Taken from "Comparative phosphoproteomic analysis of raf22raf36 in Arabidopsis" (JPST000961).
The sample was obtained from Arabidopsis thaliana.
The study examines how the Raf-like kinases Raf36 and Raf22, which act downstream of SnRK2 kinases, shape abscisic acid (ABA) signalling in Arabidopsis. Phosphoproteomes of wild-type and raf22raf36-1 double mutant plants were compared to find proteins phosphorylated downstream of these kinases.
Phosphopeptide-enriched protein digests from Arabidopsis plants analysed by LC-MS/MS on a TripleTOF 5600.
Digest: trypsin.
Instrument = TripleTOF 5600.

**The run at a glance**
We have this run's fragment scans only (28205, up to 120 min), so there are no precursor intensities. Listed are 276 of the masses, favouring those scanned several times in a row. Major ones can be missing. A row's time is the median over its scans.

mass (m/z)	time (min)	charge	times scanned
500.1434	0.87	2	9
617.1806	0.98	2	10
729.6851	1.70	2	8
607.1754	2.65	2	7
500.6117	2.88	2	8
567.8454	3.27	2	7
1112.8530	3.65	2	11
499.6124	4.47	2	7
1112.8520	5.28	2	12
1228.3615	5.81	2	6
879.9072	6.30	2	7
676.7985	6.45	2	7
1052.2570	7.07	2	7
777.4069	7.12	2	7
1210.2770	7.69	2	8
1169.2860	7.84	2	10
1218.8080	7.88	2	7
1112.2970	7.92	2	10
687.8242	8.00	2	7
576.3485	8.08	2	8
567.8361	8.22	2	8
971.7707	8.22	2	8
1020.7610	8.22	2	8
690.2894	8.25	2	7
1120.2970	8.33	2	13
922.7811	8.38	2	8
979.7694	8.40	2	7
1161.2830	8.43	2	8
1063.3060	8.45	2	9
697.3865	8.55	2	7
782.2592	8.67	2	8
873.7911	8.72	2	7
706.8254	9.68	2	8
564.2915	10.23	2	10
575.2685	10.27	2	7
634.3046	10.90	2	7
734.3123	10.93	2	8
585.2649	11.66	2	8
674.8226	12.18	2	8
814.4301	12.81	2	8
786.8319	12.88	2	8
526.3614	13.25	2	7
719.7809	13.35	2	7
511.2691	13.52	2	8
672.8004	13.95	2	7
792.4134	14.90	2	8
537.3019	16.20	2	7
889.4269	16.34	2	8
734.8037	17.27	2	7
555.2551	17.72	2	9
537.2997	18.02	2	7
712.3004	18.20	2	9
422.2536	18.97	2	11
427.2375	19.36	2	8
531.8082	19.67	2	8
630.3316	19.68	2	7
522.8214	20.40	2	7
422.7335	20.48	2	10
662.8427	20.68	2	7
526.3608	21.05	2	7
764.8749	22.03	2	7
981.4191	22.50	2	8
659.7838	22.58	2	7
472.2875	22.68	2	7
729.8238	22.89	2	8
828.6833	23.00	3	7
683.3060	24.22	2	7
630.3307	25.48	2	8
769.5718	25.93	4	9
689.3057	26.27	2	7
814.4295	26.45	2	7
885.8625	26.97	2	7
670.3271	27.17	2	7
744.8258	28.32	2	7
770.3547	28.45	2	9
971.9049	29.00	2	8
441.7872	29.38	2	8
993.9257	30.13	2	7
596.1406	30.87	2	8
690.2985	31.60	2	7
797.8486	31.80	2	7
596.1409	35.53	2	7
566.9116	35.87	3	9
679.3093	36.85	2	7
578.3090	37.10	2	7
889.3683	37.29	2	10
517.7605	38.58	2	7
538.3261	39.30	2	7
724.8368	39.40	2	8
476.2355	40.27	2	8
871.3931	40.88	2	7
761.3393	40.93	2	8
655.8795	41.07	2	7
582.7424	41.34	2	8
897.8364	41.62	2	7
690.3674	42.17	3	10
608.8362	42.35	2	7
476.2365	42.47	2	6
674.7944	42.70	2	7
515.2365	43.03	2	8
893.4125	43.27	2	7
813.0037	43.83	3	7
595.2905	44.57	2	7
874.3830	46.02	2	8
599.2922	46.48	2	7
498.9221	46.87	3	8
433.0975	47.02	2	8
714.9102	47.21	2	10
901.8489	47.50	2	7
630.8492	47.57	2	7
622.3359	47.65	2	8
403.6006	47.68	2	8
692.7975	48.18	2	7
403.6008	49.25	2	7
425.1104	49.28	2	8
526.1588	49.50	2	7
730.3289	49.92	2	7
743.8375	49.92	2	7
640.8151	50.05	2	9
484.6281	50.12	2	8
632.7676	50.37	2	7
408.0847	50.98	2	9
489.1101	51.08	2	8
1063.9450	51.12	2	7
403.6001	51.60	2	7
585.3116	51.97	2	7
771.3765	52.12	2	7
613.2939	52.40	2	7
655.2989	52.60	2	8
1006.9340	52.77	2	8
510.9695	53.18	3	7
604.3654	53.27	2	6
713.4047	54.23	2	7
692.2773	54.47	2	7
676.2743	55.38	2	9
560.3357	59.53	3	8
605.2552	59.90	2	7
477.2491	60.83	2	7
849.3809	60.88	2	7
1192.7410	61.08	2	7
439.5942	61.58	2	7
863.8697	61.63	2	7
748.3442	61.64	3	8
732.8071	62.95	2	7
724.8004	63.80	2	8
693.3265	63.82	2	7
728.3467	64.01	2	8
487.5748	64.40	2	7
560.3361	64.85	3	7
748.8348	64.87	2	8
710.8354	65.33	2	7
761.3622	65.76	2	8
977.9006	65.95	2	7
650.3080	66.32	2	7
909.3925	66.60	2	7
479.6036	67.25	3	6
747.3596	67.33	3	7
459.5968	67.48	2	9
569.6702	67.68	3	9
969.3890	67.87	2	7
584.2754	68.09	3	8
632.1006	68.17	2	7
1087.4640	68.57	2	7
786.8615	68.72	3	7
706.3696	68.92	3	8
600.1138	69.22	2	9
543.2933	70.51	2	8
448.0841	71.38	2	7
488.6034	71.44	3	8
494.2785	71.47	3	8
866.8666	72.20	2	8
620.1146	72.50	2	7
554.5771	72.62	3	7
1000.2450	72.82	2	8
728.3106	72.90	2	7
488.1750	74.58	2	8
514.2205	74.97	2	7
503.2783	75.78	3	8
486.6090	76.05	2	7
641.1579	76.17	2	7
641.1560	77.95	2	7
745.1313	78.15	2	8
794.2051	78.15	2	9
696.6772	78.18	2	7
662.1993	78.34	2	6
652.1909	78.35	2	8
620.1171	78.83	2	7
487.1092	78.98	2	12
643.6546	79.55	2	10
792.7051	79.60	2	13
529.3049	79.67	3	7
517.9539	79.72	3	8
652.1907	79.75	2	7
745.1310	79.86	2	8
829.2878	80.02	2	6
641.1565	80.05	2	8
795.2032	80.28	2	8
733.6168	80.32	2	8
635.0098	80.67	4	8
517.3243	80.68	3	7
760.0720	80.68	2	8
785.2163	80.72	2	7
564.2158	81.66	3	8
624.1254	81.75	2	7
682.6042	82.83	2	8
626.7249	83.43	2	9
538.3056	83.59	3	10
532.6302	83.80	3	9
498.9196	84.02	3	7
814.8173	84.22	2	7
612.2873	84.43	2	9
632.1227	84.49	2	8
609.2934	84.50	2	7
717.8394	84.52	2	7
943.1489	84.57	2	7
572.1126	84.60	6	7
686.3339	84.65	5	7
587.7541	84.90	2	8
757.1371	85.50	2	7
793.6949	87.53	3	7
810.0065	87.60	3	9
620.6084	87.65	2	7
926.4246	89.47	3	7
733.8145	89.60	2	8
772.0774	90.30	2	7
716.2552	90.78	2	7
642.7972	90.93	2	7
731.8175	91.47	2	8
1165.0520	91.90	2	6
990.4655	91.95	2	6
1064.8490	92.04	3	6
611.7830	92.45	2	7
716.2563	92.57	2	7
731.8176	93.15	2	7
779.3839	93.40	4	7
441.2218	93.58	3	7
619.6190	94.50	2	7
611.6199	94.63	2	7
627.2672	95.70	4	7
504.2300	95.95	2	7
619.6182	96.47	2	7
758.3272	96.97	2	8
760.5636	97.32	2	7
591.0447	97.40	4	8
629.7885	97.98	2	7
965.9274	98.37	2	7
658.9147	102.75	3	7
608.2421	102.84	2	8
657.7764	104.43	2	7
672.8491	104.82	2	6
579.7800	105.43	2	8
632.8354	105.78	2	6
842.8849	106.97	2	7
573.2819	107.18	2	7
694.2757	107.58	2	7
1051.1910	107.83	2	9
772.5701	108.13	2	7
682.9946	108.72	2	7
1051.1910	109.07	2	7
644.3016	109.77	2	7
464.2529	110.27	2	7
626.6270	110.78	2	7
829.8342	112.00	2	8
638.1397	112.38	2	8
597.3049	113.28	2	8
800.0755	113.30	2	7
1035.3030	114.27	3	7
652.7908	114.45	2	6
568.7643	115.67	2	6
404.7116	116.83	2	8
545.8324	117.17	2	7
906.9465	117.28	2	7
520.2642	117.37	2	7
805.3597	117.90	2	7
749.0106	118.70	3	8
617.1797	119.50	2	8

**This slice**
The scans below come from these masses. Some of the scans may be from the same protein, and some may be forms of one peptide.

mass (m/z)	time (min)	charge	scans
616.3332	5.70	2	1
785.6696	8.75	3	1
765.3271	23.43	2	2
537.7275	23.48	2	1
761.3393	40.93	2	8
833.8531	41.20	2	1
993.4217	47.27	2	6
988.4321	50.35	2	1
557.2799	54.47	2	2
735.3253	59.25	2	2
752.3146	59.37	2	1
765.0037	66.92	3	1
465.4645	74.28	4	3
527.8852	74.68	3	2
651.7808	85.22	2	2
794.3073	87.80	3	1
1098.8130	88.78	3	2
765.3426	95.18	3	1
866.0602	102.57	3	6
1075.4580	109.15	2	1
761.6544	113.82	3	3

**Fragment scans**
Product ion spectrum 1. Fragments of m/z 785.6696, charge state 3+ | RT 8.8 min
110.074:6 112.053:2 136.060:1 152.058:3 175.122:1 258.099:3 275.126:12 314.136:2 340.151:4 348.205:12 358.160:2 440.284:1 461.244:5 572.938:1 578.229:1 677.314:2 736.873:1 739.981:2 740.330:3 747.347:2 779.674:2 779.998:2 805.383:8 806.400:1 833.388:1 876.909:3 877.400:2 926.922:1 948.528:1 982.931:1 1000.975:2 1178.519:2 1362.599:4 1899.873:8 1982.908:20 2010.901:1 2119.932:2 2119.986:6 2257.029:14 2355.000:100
Ions assigned:
- 175.122: y1
- 461.244: y5
- 805.383: y8
- 1178.519: y12
- 1362.599: y14
- 833.388: y16(2+)
- 876.909: y17(2+)
- 1899.873: y18
- 739.981: y20(3+)
- 275.126: b2
- 1982.908: y19-H3PO4
- 2119.986: y20-H3PO4
- 358.160: b3-H3PO4
- 779.674: parent-H2O(3+)
- 779.998: parent-NH3(3+)
- 2355.000: parent
- 110.074: immonium H
Ranked matches:
#1 HHT(+79.97)FSFRPSSGNDQSEAGSAR: probable
#2 HHTFS(+79.97)FRPSSGNDQSEAGSAR: unlikely
The peaks do not settle the modification site.

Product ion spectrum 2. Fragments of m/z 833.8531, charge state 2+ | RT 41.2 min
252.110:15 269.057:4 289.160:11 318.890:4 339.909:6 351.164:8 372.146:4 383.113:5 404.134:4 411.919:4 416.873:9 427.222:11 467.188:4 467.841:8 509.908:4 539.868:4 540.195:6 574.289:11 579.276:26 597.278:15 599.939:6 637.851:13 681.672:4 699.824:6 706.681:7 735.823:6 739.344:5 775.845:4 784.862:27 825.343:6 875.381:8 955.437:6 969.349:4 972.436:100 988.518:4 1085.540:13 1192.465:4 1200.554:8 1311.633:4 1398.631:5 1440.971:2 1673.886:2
Ions assigned:
- 289.160: y2
- 574.289: y5
- 875.381: y8
- 972.436: y9
- 1085.540: y10
- 1200.554: y11
- 1398.631: y13
- 699.824: y13(2+)
- 269.057: b2
- 1192.465: b11
- 597.278: b6-H3PO4
- 784.862: parent-H3PO4(2+)
- 825.343: parent-NH3(2+)
Ranked matches:
#1 S(+79.97)TPTDLPGEDVADNR: possible
#2 ST(+79.97)PTDLPGEDVADNR: possible
The peaks do not settle the modification site.

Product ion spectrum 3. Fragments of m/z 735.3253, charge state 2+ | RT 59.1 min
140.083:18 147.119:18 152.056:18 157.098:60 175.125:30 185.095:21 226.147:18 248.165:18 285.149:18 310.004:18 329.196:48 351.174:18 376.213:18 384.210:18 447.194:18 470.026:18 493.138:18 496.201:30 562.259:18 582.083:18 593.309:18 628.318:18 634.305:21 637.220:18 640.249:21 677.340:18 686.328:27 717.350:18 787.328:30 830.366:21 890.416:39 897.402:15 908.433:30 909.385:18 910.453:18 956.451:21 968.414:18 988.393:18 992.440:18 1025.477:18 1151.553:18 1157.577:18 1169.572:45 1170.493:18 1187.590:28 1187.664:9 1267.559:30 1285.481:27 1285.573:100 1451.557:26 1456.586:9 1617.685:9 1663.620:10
Ions assigned:
- 329.196: y3
- 496.201: y4
- 640.249: y6
- 787.328: y7
- 988.393: y9
- 1285.573: y12
- 185.095: b2
- 890.416: y9-H3PO4
- 1170.493: y11-H2O
- 1187.590: y12-H3PO4
- 1267.559: y12-H2O
- 351.174: b4-H2O
- 956.451: b10-H2O
- 157.098: a2
- 686.328: parent-H3PO4(2+)
Ranked matches:
#1 SPPSLNSFGSS(+79.97)PGR: probable
#2 SPPSLNSFGS(+79.97)SPGR: unlikely
The peaks do not settle the modification site.

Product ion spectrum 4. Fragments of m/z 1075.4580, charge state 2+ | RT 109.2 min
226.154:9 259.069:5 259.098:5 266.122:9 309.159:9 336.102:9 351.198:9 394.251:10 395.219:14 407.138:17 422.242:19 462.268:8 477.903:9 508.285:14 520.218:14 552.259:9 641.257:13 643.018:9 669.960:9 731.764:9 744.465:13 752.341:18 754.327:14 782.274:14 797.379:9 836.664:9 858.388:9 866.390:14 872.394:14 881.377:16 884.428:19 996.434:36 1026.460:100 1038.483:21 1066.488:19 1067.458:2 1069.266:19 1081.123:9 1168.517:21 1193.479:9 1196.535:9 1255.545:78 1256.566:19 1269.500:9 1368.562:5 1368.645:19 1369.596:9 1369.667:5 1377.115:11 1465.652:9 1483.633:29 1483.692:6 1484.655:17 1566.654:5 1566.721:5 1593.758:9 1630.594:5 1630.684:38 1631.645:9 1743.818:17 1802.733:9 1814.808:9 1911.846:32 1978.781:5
Ions assigned:
- 508.285: y4
- 996.434: y8
- 1067.458: y9
- 1168.517: y10
- 1255.545: y11
- 1368.645: y12
- 1483.633: y13
- 1630.684: y14
- 872.394: y15(2+)
- 1814.808: y16
- 1911.846: y17
- 336.102: b3
- 407.138: b4
- 520.218: b5
- 782.274: b7
- 1269.500: b12
- 1465.652: y13-H2O
- 309.159: b4-H3PO4
- 422.242: b5-H3PO4
- 797.379: b8-H3PO4
- 884.428: b9-H3PO4
- 1026.460: parent-H3PO4(2+)
Ranked matches:
#1 AS(+79.97)PALM(+15.99)DLSTADEEDLYGR: confident

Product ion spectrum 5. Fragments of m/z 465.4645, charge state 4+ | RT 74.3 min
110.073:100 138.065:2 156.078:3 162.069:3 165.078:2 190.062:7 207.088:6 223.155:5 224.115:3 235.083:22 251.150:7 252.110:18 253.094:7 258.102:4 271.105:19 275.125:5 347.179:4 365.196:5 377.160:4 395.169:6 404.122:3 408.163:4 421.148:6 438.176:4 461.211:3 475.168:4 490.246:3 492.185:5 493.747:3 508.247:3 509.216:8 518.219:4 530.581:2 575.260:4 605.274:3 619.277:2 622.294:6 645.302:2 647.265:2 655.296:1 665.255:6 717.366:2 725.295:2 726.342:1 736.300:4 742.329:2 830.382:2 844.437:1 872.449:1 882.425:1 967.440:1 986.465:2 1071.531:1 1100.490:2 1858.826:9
Ions assigned:
- 271.105: y2
- 408.163: y3
- 665.255: y5
- 736.300: y6
- 1100.490: y9
- 619.277: y10(2+)
- 252.110: b2
- 438.176: b4
- 509.216: b5
- 622.294: b6
- 872.449: b8
- 986.465: b9
- 493.747: b9(2+)
- 726.342: b13(2+)
- 253.094: y2-H2O
- 518.219: y4-H2O
- 647.265: y5-H2O
- 235.083: b2-NH3
- 421.148: b4-NH3
- 492.185: b5-NH3
- 605.274: b6-NH3
- 742.329: b7-NH3
- 224.115: a2
- 461.211: parent-NH3(4+)
- 1858.826: parent
- 223.155: LH-CO internal
- 251.150: LH internal
- 275.125: HH internal
- 365.196: HLN internal
- 377.160: EQH-H2O internal
- 395.169: EQH internal
- 110.073: immonium H
Ranked matches:
#1 NHEGALHLNHAEQHHD: confident

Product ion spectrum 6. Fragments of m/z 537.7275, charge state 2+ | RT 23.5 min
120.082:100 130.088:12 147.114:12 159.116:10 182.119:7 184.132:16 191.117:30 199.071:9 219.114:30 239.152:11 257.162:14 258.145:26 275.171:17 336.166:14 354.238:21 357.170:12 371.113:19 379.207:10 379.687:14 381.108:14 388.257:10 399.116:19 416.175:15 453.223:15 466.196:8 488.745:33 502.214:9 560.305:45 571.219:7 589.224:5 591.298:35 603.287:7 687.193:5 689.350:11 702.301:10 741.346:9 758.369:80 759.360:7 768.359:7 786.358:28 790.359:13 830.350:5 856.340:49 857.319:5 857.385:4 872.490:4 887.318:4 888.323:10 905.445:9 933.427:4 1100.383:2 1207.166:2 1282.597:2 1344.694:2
Ions assigned:
- 147.114: y1
- 275.171: y2
- 388.257: y3
- 560.305: y5
- 689.350: y6
- 856.340: y7
- 502.214: y8(2+)
- 219.114: b2
- 130.088: y1-NH3
- 257.162: y2-H2O
- 258.145: y2-NH3
- 758.369: y7-H3PO4
- 379.687: y7-H3PO4(2+)
- 905.445: y8-H3PO4
- 453.223: y8-H3PO4(2+)
- 589.224: b6-H3PO4
- 191.117: a2
- 488.745: parent-H3PO4(2+)
- 120.082: immonium F
Ranked matches:
#1 AFS(+79.97)EGDIQK: confident

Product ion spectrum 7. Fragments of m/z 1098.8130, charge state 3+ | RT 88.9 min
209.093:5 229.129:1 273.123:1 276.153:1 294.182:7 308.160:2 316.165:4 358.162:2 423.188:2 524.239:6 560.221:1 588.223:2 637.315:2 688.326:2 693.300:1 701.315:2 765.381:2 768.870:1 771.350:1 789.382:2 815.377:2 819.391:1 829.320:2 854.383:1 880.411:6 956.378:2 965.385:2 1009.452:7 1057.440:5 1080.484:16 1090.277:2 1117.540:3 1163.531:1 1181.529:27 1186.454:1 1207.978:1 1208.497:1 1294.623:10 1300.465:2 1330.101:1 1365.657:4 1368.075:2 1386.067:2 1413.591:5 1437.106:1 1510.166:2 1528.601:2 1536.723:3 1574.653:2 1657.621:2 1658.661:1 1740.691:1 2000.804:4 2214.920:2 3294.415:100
Ions assigned:
- 276.153: y2
- 423.188: y3
- 524.239: y4
- 637.315: y5
- 765.381: y6
- 880.411: y7
- 1009.452: y8
- 1080.484: y9
- 1181.529: y10
- 1294.623: y11
- 1365.657: y12
- 1536.723: y14
- 768.870: y14(2+)
- 819.391: y15(2+)
- 1368.075: y24(2+)
- 358.162: b3
- 560.221: b5
- 688.326: b6
- 956.378: b8
- 1186.454: b10
- 1413.591: b12
- 1528.601: b13
- 1657.621: b14
- 829.320: b14(2+)
- 965.385: b17(2+)
- 2000.804: b18
- 1057.440: b19(2+)
- 2214.920: b20
- 1386.067: b25(2+)
- 1574.653: b28(2+)
- 1117.540: y10-CH4SO
- 1163.531: y10-H2O
- 771.350: b7-H2O
- 1740.691: b15-H2O
- 3294.415: parent
Ranked matches:
#1 IDESDKTS(+79.97)TENIDETGNALTAEDQLTM(+15.99)EK: possible
#2 IDESDKT(+79.97)STENIDETGNALTAEDQLTM(+15.99)EK: unlikely
#3 IDESDKTST(+79.97)ENIDETGNALTAEDQLTM(+15.99)EK: unlikely
The peaks do not settle the modification site.

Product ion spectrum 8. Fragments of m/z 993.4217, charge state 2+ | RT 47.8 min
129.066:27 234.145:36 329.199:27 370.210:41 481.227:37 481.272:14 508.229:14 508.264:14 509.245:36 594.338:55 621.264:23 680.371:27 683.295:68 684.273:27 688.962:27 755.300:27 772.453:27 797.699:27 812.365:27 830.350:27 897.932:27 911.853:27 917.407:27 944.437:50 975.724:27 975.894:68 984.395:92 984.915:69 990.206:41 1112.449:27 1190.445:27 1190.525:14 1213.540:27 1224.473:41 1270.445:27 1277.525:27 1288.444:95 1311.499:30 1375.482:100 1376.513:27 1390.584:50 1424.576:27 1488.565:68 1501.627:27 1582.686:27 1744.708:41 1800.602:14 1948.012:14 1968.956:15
Ions assigned:
- 234.145: y2
- 509.245: y4
- 683.295: y6
- 917.407: y8
- 1288.444: y11
- 1375.482: y12
- 1488.565: y13
- 1744.708: y16
- 370.210: b4
- 1390.584: b13
- 812.365: y7-H2O
- 1270.445: y11-H2O
- 1277.525: y12-H3PO4
- 1311.499: y12-CH4SO
- 1424.576: y13-CH4SO
- 680.371: b7-H2O
- 944.437: parent-H3PO4(2+)
- 984.915: parent-NH3(2+)
- 129.066: GA internal
Ranked matches:
#1 QLGAQLSGS(+79.97)M(+15.99)SFSSQM(+15.99)SK: possible
#2 QLGAQLSGSM(+15.99)SFSS(+79.97)QM(+15.99)SK: unlikely
#3 QLGAQLSGSM(+15.99)S(+79.97)FSSQM(+15.99)SK: unlikely
The peaks do not settle the modification site.

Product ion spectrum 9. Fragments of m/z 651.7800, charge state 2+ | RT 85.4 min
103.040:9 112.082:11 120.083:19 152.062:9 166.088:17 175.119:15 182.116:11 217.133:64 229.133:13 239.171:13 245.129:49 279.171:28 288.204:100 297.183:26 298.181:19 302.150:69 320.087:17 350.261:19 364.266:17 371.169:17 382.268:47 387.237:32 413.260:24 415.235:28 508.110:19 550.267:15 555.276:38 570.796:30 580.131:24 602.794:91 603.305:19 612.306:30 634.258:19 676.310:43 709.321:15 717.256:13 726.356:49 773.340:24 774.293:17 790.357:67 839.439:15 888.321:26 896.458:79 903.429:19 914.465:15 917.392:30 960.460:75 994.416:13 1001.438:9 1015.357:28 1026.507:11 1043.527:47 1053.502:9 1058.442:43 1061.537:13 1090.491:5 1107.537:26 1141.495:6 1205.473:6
Ions assigned:
- 175.119: y1
- 288.204: y2
- 550.267: y4
- 717.256: y5
- 774.293: y6
- 888.321: y7
- 1058.442: y9
- 245.129: b2
- 302.150: b3
- 415.235: b4
- 1015.357: b9
- 676.310: y6-H3PO4
- 790.357: y7-H3PO4
- 903.429: y8-H3PO4
- 960.460: y9-H3PO4
- 1107.537: y10-H3PO4
- 917.392: b9-H3PO4
- 217.133: a2
- 387.237: a4
- 602.794: parent-H3PO4(2+)
- 120.083: immonium F
Ranked matches:
#1 PFGINGS(+79.97)M(+15.99)DLR: confident

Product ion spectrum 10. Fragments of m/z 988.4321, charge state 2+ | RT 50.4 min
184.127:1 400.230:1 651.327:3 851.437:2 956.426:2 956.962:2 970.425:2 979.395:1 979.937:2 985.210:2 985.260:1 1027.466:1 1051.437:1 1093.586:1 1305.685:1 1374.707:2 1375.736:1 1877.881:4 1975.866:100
Ions assigned:
- 651.327: y7
- 851.437: y9
- 1093.586: y11
- 956.426: parent-CH4SO(2+)
- 979.937: parent-NH3(2+)
- 1975.866: parent
Ranked matches:
#1 (+42.01)-M(+15.99)EGKS(+79.97)PDLESIGSGTTTK: possible

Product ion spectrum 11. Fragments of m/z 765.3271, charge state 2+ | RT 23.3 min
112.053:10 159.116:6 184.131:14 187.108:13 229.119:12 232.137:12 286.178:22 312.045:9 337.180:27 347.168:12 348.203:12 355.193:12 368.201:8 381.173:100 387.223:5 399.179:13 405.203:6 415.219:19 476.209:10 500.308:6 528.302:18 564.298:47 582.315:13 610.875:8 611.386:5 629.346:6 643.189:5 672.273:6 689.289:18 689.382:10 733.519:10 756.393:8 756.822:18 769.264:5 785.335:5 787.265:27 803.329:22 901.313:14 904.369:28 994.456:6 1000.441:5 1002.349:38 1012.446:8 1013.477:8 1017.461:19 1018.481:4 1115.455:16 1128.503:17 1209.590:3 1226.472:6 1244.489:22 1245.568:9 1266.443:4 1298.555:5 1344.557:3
Ions assigned:
- 232.137: y2
- 347.168: y3
- 476.209: y4
- 787.265: y7
- 901.313: y8
- 1002.349: y9
- 1115.455: y10
- 1244.489: y11
- 672.273: y12(2+)
- 187.108: b2
- 286.178: b3
- 415.219: b4
- 528.302: b5
- 629.346: b6
- 689.289: y7-H3PO4
- 769.264: y7-H2O
- 803.329: y8-H3PO4
- 904.369: y9-H3PO4
- 1017.461: y10-H3PO4
- 1226.472: y11-H2O
- 1245.568: y12-H3PO4
- 159.116: a2
- 387.223: a4
- 500.308: a5
- 756.822: parent-NH3(2+)
- 229.119: VE internal
Ranked matches:
#1 SVVELTNGSS(+79.97)EDGR: likely
#2 SVVELTNGS(+79.97)SEDGR: unlikely
The peaks do not settle the modification site.

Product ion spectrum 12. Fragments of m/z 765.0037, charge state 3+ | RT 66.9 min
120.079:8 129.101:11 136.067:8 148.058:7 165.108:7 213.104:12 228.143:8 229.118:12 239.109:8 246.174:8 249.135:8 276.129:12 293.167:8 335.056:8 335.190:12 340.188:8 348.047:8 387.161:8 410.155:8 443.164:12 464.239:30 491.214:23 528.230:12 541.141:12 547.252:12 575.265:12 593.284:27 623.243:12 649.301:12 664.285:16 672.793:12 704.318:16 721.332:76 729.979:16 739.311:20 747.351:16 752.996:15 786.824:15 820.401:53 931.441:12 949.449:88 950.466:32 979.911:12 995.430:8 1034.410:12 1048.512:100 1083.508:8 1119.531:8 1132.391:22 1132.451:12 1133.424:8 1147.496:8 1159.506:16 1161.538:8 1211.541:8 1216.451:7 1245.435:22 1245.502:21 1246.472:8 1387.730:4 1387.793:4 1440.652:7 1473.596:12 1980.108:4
Ions assigned:
- 335.190: y3
- 464.239: y4
- 593.284: y5
- 721.332: y6
- 820.401: y7
- 949.449: y8
- 1048.512: y9
- 276.129: b2
- 739.311: b6
- 1132.391: b9
- 1245.502: b10
- 1473.596: b12
- 129.101: y1-H2O
- 575.265: y5-H2O
- 704.318: y6-NH3
- 931.441: y8-H2O
- 387.161: b3-NH3
- 1034.410: b9-H3PO4
- 1147.496: b10-H3PO4
- 229.118: VE internal
- 340.188: PEI internal
- 120.079: immonium F
Ranked matches:
#1 FQQSTM(+15.99)S(+79.97)PEIVEVQEESTK: probable

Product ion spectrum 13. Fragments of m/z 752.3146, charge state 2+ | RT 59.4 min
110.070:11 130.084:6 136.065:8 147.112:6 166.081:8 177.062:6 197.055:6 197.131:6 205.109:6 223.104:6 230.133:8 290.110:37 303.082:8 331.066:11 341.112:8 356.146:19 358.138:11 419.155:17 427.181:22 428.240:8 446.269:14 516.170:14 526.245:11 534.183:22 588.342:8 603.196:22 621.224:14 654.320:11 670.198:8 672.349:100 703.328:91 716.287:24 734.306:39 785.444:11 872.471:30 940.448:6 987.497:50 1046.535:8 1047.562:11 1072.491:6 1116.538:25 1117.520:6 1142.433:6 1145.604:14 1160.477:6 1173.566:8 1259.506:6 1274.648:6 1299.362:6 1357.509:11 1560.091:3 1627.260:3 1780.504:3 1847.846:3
Ions assigned:
- 147.112: y1
- 446.269: y4
- 672.349: y6
- 785.444: y7
- 872.471: y8
- 987.497: y9
- 1116.538: y10
- 1173.566: y11
- 331.066: b2
- 1357.509: b12
- 130.084: y1-NH3
- 290.110: b3-H3PO4
- 419.155: b4-H3PO4
- 534.183: b5-H3PO4
- 621.224: b6-H3PO4
- 734.306: b7-H3PO4
- 1160.477: b11-H3PO4
- 703.328: parent-H3PO4(2+)
- 356.146: PEE internal
- 427.181: PEEA internal
Ranked matches:
#1 S(+79.97)YGEDSLPEEAVK: confident

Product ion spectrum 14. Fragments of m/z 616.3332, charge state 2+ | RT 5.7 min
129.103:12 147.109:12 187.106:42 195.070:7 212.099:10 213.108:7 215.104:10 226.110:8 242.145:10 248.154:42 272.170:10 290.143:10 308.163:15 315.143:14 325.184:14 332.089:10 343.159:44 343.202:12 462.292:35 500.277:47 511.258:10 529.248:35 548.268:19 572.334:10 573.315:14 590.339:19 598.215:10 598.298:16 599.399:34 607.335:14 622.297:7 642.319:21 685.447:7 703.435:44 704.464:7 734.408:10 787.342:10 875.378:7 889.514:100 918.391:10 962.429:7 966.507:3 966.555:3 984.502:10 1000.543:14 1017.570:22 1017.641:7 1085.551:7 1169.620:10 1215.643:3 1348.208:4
Ions assigned:
- 462.292: y4
- 590.339: y5
- 703.435: y6
- 889.514: y7
- 1017.570: y8
- 215.104: b2
- 343.159: b3
- 529.248: b4
- 642.319: b5
- 984.502: b8
- 1085.551: b9
- 129.103: y1-H2O
- 572.334: y5-H2O
- 573.315: y5-NH3
- 1000.543: y8-NH3
- 500.277: y8-H2O(2+)
- 966.507: b8-H2O
- 187.106: a2
- 607.335: parent-H2O(2+)
- 315.143: QW internal
Ranked matches:
#1 DVQWLQTITK: probable

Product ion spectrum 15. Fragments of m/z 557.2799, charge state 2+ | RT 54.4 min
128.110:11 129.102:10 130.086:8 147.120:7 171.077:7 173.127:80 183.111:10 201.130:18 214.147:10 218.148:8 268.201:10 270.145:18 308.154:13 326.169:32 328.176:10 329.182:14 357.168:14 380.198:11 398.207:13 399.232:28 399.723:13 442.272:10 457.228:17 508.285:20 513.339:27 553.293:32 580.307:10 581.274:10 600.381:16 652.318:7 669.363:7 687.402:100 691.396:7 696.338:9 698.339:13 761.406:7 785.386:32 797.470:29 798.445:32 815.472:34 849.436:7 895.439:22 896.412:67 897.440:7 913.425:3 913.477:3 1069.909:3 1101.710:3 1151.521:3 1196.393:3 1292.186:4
Ions assigned:
- 218.148: y2
- 698.339: y6
- 785.386: y7
- 913.425: y8
- 457.228: y8(2+)
- 329.182: b3
- 896.412: b8
- 129.102: y1-H2O
- 130.086: y1-NH3
- 513.339: y5-H3PO4
- 600.381: y6-H3PO4
- 687.402: y7-H3PO4
- 815.472: y8-H3PO4
- 895.439: y8-H2O
- 183.111: b2-H2O
- 398.207: b4-H2O
- 798.445: b8-H3PO4
- 173.127: a2
- 508.285: parent-H3PO4(2+)
Ranked matches:
#1 SLQSSLS(+79.97)IAK: probable

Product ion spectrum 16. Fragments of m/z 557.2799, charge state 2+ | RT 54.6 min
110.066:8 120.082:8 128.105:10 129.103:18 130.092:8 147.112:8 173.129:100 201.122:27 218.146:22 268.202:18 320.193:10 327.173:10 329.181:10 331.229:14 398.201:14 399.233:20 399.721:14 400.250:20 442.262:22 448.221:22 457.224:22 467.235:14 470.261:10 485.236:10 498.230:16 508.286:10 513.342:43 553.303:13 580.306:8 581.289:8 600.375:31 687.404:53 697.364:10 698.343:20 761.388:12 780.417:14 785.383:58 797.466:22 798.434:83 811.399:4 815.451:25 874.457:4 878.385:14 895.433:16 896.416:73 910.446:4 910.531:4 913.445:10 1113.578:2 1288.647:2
The same precursor as scan 15 and at about the same time. The peaks in common include that scan's b3, b8, y2, y6, y7, y8 and y8(2+).
Ions assigned:
- 147.112: y1
- 218.146: y2
- 331.229: y3
- 498.230: y4
- 698.343: y6
- 785.383: y7
- 913.445: y8
- 457.224: y8(2+)
- 201.122: b2
- 329.181: b3
- 896.416: b8
- 129.103: y1-H2O
- 400.250: y4-H3PO4
- 513.342: y5-H3PO4
- 600.375: y6-H3PO4
- 687.404: y7-H3PO4
- 815.451: y8-H3PO4
- 895.433: y8-H2O
- 448.221: y8-H2O(2+)
- 398.201: b4-H2O
- 485.236: b5-H2O
- 798.434: b8-H3PO4
- 878.385: b8-H2O
- 173.129: a2
- 508.286: parent-H3PO4(2+)
Ranked matches:
#1 SLQSSLS(+79.97)IAK: confident

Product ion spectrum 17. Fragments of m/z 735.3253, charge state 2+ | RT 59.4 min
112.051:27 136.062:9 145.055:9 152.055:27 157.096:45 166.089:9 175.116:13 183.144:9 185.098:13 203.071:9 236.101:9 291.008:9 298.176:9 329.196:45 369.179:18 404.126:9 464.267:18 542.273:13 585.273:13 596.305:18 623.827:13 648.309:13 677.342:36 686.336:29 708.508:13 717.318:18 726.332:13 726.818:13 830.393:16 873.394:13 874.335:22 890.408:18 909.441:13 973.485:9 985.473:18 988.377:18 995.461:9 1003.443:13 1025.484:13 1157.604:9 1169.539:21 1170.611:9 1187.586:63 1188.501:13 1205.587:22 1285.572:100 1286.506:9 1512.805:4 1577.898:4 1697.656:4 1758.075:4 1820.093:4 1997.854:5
The same precursor as scan 3 and at about the same time. Recurring here: scan 3's y3, y9 and y12.
Ions assigned:
- 175.116: y1
- 329.196: y3
- 874.335: y8
- 988.377: y9
- 1188.501: y11
- 1285.572: y12
- 369.179: b4
- 596.305: b6
- 830.393: b8
- 542.273: y6-H3PO4
- 890.408: y9-H3PO4
- 1187.586: y12-H3PO4
- 157.096: a2
- 686.336: parent-H3PO4(2+)
- 726.332: parent-H2O(2+)
- 726.818: parent-NH3(2+)
- 298.176: PSL internal
Ranked matches:
#1 SPPSLNSFGSS(+79.97)PGR: likely
#2 SPPSLNSFGS(+79.97)SPGR: unlikely
The peaks do not settle the modification site.

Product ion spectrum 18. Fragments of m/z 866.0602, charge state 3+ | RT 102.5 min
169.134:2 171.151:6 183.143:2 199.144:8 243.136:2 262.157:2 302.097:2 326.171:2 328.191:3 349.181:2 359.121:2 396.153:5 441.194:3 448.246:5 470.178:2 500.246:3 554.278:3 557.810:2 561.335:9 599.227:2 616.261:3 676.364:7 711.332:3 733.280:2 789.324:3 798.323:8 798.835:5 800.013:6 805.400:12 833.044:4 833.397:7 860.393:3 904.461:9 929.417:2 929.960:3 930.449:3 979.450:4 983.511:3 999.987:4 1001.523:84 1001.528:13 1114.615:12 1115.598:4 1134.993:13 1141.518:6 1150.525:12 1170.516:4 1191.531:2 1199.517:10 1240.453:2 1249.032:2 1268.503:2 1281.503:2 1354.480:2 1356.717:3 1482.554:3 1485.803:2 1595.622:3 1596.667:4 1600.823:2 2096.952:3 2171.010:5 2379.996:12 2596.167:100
Ions assigned:
- 349.181: y3
- 448.246: y4
- 561.335: y5
- 676.364: y6
- 805.400: y7
- 904.461: y8
- 1001.528: y9
- 1114.615: y10
- 557.810: y10(2+)
- 1485.803: y13
- 1600.823: y14
- 929.960: y16(2+)
- 2096.952: y18
- 1134.993: y20(2+)
- 1199.517: y21(2+)
- 800.013: y21(3+)
- 1249.032: y22(2+)
- 199.144: b2
- 328.191: b3
- 1354.480: b12
- 1482.554: b13
- 1595.622: b14
- 798.323: b14(2+)
- 983.511: y9-H2O
- 999.987: y18-H3PO4(2+)
- 2171.010: y20-H3PO4
- 2379.996: y21-H2O
- 1150.525: y21-H3PO4(2+)
- 733.280: b13-NH3(2+)
- 789.324: b14-H2O(2+)
- 171.151: a2
- 833.397: parent-H3PO4(3+)
- 860.393: parent-NH3(3+)
- 2596.167: parent
- 302.097: EGD internal
- 326.171: PVE internal
- 359.121: DEN internal
- 554.278: PVEDI internal
Ranked matches:
#1 VVEGDS(+79.97)AEEDENKLPVEDIVSSR: confident

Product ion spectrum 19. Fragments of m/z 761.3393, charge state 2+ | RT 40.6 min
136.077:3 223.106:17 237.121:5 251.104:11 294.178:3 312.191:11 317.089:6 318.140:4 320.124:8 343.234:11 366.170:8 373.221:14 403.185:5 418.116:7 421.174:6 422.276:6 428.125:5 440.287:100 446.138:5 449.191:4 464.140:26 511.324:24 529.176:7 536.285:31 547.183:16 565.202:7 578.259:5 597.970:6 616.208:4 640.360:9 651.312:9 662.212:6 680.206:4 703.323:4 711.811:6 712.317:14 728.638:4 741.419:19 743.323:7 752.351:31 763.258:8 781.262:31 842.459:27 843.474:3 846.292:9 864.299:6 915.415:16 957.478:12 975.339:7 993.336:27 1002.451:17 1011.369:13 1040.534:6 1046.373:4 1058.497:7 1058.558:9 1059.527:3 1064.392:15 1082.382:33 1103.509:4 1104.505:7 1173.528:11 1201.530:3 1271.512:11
Ions assigned:
- 440.287: y4
- 511.324: y5
- 421.174: b4
- 1011.369: b8
- 1082.382: b9
- 422.276: y4-H2O
- 993.336: b8-H2O
- 1064.392: b9-H2O
- 428.125: M(+15.99)S(+79.97)L internal
- 136.077: immonium Y
Ranked matches:
#1 AFSDM(+15.99)S(+79.97)LYAVPPK: possible
#2 AFSDM(+15.99)S(+79.97)LYAPVPK: unlikely
#3 AFSDM(+15.99)SLY(+79.97)AVPPK: unlikely

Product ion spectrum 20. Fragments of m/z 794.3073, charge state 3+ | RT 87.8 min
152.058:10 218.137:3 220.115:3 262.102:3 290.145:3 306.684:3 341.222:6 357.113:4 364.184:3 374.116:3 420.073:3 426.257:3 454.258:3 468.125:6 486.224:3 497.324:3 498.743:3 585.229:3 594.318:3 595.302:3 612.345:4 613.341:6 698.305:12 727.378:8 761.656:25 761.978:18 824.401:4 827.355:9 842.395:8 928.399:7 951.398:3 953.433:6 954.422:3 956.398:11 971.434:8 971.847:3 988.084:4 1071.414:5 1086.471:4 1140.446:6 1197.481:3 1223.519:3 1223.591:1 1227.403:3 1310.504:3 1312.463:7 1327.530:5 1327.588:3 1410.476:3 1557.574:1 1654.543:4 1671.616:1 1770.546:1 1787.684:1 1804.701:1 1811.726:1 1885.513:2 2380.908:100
Ions assigned:
- 341.222: y3
- 497.324: y4
- 612.345: y5
- 727.378: y6
- 364.184: y6(2+)
- 842.395: y7
- 971.434: y8
- 486.224: y8(2+)
- 1086.471: y9
- 1310.504: y11
- 698.305: b6
- 827.355: b7
- 956.398: b8
- 1071.414: b9
- 1410.476: b12
- 1654.543: b14
- 824.401: y7-H2O
- 953.433: y8-H2O
- 954.422: y8-NH3
- 1327.530: y12-H3PO4
- 1140.446: b10-H3PO4
- 1197.481: b11-H3PO4
- 1671.616: b15-H3PO4
- 971.847: b17-H3PO4(2+)
- 928.399: a8
- 761.656: parent-H3PO4(3+)
- 2380.908: parent
Ranked matches:
#1 RAPEEDEEDS(+79.97)GDEDDDRPPK: confident

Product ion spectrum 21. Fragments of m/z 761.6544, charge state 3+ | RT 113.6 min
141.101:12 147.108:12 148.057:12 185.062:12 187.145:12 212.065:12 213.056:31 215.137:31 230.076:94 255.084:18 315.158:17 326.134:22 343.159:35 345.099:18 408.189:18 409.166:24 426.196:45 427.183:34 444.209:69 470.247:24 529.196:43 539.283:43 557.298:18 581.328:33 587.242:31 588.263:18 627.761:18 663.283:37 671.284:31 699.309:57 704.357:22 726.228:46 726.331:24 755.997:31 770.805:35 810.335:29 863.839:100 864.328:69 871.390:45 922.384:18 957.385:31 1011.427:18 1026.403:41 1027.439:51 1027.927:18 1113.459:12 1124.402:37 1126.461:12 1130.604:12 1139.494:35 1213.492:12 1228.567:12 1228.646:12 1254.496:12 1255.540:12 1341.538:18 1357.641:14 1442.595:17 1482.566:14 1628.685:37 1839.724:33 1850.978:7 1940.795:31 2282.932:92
Ions assigned:
- 699.309: y7
- 957.385: y9
- 1124.402: y10
- 770.805: y14(2+)
- 863.839: y15(2+)
- 1839.724: y16
- 1940.795: y17
- 1027.439: y18(2+)
- 230.076: b2
- 343.159: b3
- 444.209: b4
- 557.298: b5
- 810.335: y8-H2O
- 1026.403: y10-H3PO4
- 1139.494: y11-H3PO4
- 627.761: y12-H3PO4(2+)
- 1341.538: y13-H3PO4
- 671.284: y13-H3PO4(2+)
- 1442.595: y14-H3PO4
- 1628.685: y15-H3PO4
- 871.390: y16-H3PO4(2+)
- 212.065: b2-H2O
- 326.134: b3-NH3
- 426.196: b4-H2O
- 427.183: b4-NH3
- 539.283: b5-H2O
- 1228.567: b11-H3PO4
- 1357.641: b12-H3PO4
Ranked matches:
#1 DNLTLWTSDIS(+79.97)EEGGDDAHK: confident

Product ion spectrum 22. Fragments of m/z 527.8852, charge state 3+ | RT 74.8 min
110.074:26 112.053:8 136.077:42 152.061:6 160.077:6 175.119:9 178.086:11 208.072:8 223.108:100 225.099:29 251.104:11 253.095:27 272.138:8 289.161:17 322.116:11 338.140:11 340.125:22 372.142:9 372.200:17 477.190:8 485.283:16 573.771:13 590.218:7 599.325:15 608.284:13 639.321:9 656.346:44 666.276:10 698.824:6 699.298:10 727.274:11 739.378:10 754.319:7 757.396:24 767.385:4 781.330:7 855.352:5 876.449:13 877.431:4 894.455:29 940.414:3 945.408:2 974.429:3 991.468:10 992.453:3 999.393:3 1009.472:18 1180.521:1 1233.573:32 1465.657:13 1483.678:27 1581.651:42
Ions assigned:
- 175.119: y1
- 289.161: y2
- 754.319: y6
- 666.276: y11(2+)
- 251.104: b2
- 338.140: b3
- 590.218: b5
- 727.274: b6
- 999.393: b9
- 272.138: y2-NH3
- 372.200: y3-H3PO4
- 485.283: y4-H3PO4
- 599.325: y5-H3PO4
- 656.346: y6-H3PO4
- 757.396: y7-H3PO4
- 894.455: y8-H3PO4
- 974.429: y8-H2O
- 1009.472: y9-H3PO4
- 573.771: y10-H3PO4(2+)
- 1233.573: y11-H3PO4
- 698.824: y12-H3PO4(2+)
- 223.108: a2
- 1581.651: parent
- 225.099: SH internal
- 253.095: HD internal
- 322.116: SHD-H2O internal
- 340.125: SHD internal
- 110.074: immonium H
- 136.077: immonium Y
Ranked matches:
#1 SYSHDHTGNLT(+79.97)NR: confident

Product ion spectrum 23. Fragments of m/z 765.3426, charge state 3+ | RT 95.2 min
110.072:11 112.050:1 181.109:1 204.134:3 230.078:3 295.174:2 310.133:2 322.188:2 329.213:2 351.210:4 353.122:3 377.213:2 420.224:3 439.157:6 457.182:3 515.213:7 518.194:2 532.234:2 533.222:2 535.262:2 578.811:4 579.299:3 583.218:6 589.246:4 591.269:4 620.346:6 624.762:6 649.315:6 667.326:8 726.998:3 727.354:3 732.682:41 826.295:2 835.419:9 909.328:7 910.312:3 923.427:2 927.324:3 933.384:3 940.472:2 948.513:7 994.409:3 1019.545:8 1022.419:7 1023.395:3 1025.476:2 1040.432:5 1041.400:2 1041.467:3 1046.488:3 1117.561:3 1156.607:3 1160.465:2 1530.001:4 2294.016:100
Ions assigned:
- 204.134: y2
- 351.210: y3
- 518.194: y4
- 1046.488: y9
- 230.078: b2
- 583.218: b5
- 826.295: b7
- 1040.432: b9
- 589.246: b10(2+)
- 624.762: b11(2+)
- 420.224: y4-H3PO4
- 620.346: y6-H3PO4
- 835.419: y8-H3PO4
- 948.513: y9-H3PO4
- 1019.545: y10-H3PO4
- 1156.607: y11-H3PO4
- 578.811: y11-H3PO4(2+)
- 940.472: y17-H3PO4(2+)
- 909.328: b8-H2O
- 910.312: b8-NH3
- 1022.419: b9-H2O
- 1023.395: b9-NH3
- 1160.465: b10-NH3
- 923.427: b17-H3PO4(2+)
- 1025.476: b19-H3PO4(2+)
- 732.682: parent-H3PO4(3+)
- 2294.016: parent
- 322.188: IHA internal
- 110.072: immonium H
Ranked matches:
#1 NDSHEENTIHALSQSIS(+79.97)FGK: probable
#2 NDSHEENTIHALSQS(+79.97)ISFGK: unlikely
The peaks do not settle the modification site.

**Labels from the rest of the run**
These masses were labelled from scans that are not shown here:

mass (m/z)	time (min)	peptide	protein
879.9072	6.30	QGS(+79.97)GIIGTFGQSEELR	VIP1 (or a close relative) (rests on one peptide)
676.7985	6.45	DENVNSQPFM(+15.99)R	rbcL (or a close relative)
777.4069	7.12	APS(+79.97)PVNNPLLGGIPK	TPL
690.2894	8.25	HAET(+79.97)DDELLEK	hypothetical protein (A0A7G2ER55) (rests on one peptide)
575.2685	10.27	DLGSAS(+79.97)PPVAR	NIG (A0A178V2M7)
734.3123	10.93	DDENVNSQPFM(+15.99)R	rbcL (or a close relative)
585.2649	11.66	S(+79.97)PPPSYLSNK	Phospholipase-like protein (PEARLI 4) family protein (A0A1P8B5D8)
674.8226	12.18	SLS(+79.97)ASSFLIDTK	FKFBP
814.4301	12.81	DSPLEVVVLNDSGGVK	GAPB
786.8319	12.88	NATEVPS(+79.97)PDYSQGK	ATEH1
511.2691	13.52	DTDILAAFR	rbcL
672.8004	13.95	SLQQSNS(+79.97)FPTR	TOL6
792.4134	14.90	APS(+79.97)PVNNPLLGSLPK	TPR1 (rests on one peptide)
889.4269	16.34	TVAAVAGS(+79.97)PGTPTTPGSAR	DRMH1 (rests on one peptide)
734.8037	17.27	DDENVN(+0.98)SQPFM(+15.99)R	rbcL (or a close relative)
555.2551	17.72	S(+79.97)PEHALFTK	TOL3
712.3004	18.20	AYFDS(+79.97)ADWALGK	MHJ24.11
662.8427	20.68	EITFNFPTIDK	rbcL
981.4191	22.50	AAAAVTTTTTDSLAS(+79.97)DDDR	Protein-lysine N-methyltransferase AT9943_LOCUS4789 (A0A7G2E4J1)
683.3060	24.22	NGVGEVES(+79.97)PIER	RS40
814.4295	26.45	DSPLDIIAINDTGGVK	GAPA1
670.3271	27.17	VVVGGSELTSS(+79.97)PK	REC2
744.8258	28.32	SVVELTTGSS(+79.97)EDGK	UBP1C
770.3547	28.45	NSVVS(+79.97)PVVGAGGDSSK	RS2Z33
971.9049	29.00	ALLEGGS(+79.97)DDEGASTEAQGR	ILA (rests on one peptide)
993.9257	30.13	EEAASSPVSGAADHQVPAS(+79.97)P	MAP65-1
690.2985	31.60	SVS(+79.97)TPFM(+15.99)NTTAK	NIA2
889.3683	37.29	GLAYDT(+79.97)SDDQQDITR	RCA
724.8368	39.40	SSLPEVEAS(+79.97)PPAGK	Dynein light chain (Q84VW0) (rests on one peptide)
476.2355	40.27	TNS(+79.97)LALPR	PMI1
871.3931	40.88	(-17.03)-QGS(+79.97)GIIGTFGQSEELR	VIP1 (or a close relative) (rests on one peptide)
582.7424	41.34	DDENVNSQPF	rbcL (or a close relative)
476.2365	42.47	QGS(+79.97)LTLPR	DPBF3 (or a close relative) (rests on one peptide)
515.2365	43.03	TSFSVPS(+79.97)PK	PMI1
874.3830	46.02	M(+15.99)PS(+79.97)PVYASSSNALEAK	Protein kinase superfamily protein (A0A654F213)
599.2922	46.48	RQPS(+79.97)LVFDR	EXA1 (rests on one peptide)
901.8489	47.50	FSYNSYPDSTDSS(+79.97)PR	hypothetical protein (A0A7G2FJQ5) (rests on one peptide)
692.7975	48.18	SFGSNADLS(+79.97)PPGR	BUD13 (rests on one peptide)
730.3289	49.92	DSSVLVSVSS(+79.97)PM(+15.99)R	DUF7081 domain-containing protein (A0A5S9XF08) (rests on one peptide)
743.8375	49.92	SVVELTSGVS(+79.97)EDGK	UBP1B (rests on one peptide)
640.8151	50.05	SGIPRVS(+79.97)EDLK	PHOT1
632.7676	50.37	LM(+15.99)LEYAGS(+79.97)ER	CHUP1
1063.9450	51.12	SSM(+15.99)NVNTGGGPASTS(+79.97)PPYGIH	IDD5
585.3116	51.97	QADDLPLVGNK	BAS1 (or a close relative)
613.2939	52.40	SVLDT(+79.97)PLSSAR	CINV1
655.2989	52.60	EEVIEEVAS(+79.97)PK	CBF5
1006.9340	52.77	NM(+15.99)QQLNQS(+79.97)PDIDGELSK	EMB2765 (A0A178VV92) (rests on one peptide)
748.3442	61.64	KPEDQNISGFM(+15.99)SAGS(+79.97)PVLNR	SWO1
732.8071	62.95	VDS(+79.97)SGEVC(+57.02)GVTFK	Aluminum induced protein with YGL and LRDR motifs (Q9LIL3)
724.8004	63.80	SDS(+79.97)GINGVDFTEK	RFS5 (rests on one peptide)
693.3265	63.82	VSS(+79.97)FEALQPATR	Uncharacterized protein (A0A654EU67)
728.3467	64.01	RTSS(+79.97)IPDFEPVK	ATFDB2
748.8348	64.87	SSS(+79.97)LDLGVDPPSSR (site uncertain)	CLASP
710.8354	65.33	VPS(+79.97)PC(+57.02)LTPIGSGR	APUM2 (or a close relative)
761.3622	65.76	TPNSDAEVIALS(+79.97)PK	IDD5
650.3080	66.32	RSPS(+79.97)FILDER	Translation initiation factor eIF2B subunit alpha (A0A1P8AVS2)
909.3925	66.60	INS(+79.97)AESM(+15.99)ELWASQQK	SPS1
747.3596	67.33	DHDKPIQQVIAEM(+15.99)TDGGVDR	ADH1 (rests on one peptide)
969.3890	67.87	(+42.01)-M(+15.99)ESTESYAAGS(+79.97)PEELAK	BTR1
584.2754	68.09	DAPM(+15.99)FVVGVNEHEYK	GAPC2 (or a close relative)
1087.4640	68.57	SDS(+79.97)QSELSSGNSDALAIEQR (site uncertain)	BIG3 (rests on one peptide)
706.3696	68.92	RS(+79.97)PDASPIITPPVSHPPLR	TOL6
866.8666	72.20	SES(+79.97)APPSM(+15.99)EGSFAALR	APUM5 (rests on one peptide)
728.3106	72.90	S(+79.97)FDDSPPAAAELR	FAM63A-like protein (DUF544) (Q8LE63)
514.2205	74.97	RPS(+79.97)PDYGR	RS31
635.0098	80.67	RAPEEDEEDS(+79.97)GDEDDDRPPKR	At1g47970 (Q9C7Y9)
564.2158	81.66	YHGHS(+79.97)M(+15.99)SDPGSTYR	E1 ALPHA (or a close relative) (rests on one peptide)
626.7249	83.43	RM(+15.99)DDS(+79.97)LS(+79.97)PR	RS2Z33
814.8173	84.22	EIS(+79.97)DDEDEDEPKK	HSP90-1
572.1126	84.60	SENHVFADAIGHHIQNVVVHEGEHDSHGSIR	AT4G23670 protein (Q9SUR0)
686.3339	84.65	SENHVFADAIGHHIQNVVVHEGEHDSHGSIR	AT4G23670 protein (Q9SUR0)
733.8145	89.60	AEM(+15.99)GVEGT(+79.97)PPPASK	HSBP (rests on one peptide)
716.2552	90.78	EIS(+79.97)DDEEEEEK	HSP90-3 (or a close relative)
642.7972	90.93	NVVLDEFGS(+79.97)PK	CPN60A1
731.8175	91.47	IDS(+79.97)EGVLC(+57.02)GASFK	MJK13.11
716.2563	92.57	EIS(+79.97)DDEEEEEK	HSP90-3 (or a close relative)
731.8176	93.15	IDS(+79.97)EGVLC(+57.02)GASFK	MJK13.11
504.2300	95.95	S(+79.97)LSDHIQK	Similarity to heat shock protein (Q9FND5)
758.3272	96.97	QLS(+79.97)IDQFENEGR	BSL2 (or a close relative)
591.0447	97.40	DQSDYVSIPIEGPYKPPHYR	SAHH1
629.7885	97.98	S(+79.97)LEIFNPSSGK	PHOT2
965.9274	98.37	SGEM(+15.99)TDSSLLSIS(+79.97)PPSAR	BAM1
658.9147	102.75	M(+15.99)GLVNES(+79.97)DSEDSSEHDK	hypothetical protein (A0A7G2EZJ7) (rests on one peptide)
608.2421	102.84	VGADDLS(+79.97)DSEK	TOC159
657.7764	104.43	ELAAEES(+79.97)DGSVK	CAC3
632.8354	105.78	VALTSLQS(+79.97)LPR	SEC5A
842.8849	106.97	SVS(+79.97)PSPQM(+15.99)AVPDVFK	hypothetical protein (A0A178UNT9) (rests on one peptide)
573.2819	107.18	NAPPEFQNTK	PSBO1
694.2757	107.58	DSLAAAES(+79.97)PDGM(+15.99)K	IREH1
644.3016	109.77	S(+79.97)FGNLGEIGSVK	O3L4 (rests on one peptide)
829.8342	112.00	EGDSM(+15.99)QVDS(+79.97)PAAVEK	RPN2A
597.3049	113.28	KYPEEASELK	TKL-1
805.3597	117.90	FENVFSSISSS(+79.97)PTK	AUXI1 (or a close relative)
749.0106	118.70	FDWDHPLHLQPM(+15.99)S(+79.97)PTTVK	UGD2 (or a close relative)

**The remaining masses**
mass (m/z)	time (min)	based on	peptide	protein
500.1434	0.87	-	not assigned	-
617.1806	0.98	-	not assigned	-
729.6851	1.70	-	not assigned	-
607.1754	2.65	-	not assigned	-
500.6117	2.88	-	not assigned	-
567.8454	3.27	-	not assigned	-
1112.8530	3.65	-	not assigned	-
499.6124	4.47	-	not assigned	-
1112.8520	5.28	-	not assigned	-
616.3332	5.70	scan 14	DVQWLQTITK	GLO1
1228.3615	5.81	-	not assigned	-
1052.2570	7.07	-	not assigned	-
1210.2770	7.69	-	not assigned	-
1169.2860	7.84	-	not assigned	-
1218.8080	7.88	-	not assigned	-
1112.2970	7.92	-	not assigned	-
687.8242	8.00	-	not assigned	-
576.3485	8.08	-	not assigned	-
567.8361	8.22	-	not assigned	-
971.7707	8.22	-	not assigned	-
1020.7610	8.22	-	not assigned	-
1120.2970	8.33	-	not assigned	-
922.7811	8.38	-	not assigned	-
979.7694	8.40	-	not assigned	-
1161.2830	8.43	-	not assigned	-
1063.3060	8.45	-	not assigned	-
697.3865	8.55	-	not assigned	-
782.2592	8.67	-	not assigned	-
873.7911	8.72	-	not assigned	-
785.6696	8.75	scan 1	HHT(+79.97)FSFRPSSGNDQSEAGSAR (site uncertain)	At1g56220
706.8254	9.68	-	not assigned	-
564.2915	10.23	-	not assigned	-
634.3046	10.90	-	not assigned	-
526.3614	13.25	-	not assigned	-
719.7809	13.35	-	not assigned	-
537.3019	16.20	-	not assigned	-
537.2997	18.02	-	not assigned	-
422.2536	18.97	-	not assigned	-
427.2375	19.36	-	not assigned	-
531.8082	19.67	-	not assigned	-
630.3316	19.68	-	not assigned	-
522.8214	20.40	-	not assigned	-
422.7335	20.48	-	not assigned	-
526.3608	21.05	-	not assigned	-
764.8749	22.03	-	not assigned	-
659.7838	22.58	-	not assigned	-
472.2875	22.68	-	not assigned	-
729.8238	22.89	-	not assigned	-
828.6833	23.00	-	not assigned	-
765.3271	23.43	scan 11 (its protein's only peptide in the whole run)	SVVELTNGSS(+79.97)EDGR (site uncertain)	UBP1A (rests on one peptide)
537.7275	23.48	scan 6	AFS(+79.97)EGDIQK	hypothetical protein (A0A654GAV7)
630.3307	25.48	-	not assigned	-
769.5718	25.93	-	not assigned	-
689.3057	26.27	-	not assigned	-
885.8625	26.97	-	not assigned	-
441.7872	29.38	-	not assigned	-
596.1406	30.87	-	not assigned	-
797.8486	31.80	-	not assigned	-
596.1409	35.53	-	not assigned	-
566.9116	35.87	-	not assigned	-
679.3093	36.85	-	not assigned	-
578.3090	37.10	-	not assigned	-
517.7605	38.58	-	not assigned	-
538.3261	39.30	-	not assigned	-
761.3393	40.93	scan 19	AFSDM(+15.99)S(+79.97)LYAVPPK (only a guess)	a variant or close relative of hypothetical protein (A0A7G2F6Y8), if the peptide is right
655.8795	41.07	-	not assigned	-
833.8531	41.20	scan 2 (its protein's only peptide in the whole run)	S(+79.97)TPTDLPGEDVADNR (site uncertain)	NADP-ME2 (rests on one peptide)
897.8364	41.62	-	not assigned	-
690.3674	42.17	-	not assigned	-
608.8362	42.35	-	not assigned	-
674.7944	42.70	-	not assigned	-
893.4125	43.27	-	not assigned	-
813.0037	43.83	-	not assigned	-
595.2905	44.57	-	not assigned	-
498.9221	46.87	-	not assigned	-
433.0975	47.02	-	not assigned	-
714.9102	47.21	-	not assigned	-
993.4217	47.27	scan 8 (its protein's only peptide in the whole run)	QLGAQLSGS(+79.97)M(+15.99)SFSSQM(+15.99)SK (site uncertain)	hypothetical protein (A0A384LIF9) (rests on one peptide)
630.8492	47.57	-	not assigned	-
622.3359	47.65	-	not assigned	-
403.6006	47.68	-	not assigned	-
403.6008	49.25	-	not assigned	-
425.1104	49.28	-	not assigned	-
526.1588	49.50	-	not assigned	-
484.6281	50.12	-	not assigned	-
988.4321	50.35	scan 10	(+42.01)-M(+15.99)EGKS(+79.97)PDLESIGSGTTTK (uncertain)	Protein kinase superfamily protein (A0A654F213), if the peptide is right
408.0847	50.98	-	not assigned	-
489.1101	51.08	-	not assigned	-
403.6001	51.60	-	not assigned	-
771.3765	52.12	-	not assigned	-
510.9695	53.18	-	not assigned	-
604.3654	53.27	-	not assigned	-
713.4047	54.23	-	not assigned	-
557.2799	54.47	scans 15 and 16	SLQSSLS(+79.97)IAK	VIII-1 (or a close relative)
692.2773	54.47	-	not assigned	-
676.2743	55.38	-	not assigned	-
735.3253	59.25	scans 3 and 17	SPPSLNSFGSS(+79.97)PGR (site uncertain)	hypothetical protein (A0A7G2F6Y8)
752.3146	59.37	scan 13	S(+79.97)YGEDSLPEEAVK	At1g56220
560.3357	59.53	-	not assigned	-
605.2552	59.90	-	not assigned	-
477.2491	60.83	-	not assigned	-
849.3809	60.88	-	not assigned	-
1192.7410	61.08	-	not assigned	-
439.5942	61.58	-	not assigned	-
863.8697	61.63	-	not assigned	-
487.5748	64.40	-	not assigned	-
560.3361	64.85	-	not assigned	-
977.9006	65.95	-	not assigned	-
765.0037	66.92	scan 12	FQQSTM(+15.99)S(+79.97)PEIVEVQEESTK	Protein kinase superfamily protein (A0A654F213)
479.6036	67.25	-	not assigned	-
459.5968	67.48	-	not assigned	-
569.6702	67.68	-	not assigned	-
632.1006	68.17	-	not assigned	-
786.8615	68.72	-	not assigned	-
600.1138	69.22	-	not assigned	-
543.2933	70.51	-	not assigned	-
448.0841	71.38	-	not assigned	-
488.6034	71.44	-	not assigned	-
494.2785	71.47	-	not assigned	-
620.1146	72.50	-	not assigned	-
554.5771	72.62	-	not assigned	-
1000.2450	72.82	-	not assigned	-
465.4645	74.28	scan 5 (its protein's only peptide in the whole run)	NHEGALHLNHAEQHHD	CYS6 (rests on one peptide)
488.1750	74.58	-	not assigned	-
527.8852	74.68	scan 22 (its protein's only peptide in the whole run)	SYSHDHTGNLT(+79.97)NR	CDKC-1 (or a close relative) (rests on one peptide)
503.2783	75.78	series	probably a PEG-type polymer or detergent, in a series with steps of C2H4O	-
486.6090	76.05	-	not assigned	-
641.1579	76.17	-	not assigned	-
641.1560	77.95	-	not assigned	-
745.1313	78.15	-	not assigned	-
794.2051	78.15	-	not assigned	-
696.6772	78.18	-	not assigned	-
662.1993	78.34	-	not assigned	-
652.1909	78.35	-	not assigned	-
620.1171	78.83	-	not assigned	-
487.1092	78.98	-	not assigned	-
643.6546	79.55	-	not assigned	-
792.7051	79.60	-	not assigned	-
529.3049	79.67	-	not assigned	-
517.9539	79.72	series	probably a PEG-type polymer or detergent, in a series with steps of C2H4O	-
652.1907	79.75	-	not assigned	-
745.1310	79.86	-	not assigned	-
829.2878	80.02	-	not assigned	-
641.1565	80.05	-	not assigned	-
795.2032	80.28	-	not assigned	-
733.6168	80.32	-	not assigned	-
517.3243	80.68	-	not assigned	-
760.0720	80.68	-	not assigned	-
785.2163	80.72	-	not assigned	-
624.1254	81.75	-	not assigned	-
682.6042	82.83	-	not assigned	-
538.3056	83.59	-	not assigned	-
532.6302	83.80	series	probably a PEG-type polymer or detergent, in a series with steps of C2H4O	-
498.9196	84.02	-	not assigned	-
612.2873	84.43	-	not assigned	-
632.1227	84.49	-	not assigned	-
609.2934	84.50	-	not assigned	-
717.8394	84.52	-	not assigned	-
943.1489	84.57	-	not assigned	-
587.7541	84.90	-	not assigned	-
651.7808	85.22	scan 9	PFGINGS(+79.97)M(+15.99)DLR	PSBR
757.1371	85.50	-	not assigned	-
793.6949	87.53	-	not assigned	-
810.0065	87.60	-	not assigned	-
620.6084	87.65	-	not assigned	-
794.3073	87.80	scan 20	RAPEEDEEDS(+79.97)GDEDDDRPPK	At1g47970 (Q9C7Y9)
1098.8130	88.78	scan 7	IDESDKTS(+79.97)TENIDETGNALTAEDQLTM(+15.99)EK (site uncertain)	At5g16730
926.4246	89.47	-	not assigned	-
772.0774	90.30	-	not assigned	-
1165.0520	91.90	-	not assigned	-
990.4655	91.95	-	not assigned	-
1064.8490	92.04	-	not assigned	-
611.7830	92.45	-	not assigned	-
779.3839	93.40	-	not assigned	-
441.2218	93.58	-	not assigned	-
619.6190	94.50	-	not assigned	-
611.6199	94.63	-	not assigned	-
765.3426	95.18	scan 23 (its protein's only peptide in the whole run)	NDSHEENTIHALSQSIS(+79.97)FGK (site uncertain)	Transcriptional regulator ATRX-like protein (F4IWH1) (rests on one peptide)
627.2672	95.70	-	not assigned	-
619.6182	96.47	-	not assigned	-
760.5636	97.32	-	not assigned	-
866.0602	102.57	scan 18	VVEGDS(+79.97)AEEDENKLPVEDIVSSR	TOC159
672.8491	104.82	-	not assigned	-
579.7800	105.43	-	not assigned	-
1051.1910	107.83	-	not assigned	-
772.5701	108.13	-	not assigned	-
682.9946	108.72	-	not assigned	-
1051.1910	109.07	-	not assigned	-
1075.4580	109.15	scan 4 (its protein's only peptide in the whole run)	AS(+79.97)PALM(+15.99)DLSTADEEDLYGR	RPT3 (rests on one peptide)
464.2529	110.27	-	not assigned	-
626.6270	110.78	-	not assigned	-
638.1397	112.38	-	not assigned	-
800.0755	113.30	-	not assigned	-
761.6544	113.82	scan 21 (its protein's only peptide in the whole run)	DNLTLWTSDIS(+79.97)EEGGDDAHK	phosphoenolpyruvate carboxylase (A0A7G2EJX0) (rests on one peptide)
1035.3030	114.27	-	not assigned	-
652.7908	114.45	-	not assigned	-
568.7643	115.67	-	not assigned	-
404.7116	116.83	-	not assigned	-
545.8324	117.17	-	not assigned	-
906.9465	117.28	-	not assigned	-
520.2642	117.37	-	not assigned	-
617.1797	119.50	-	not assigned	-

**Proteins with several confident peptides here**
- Scans 1 and 13: 2 peptides of Dormancy-associated protein homolog 3 (At1g56220, Q8LD26). These scans cover residues 27-60 of its 137 residues.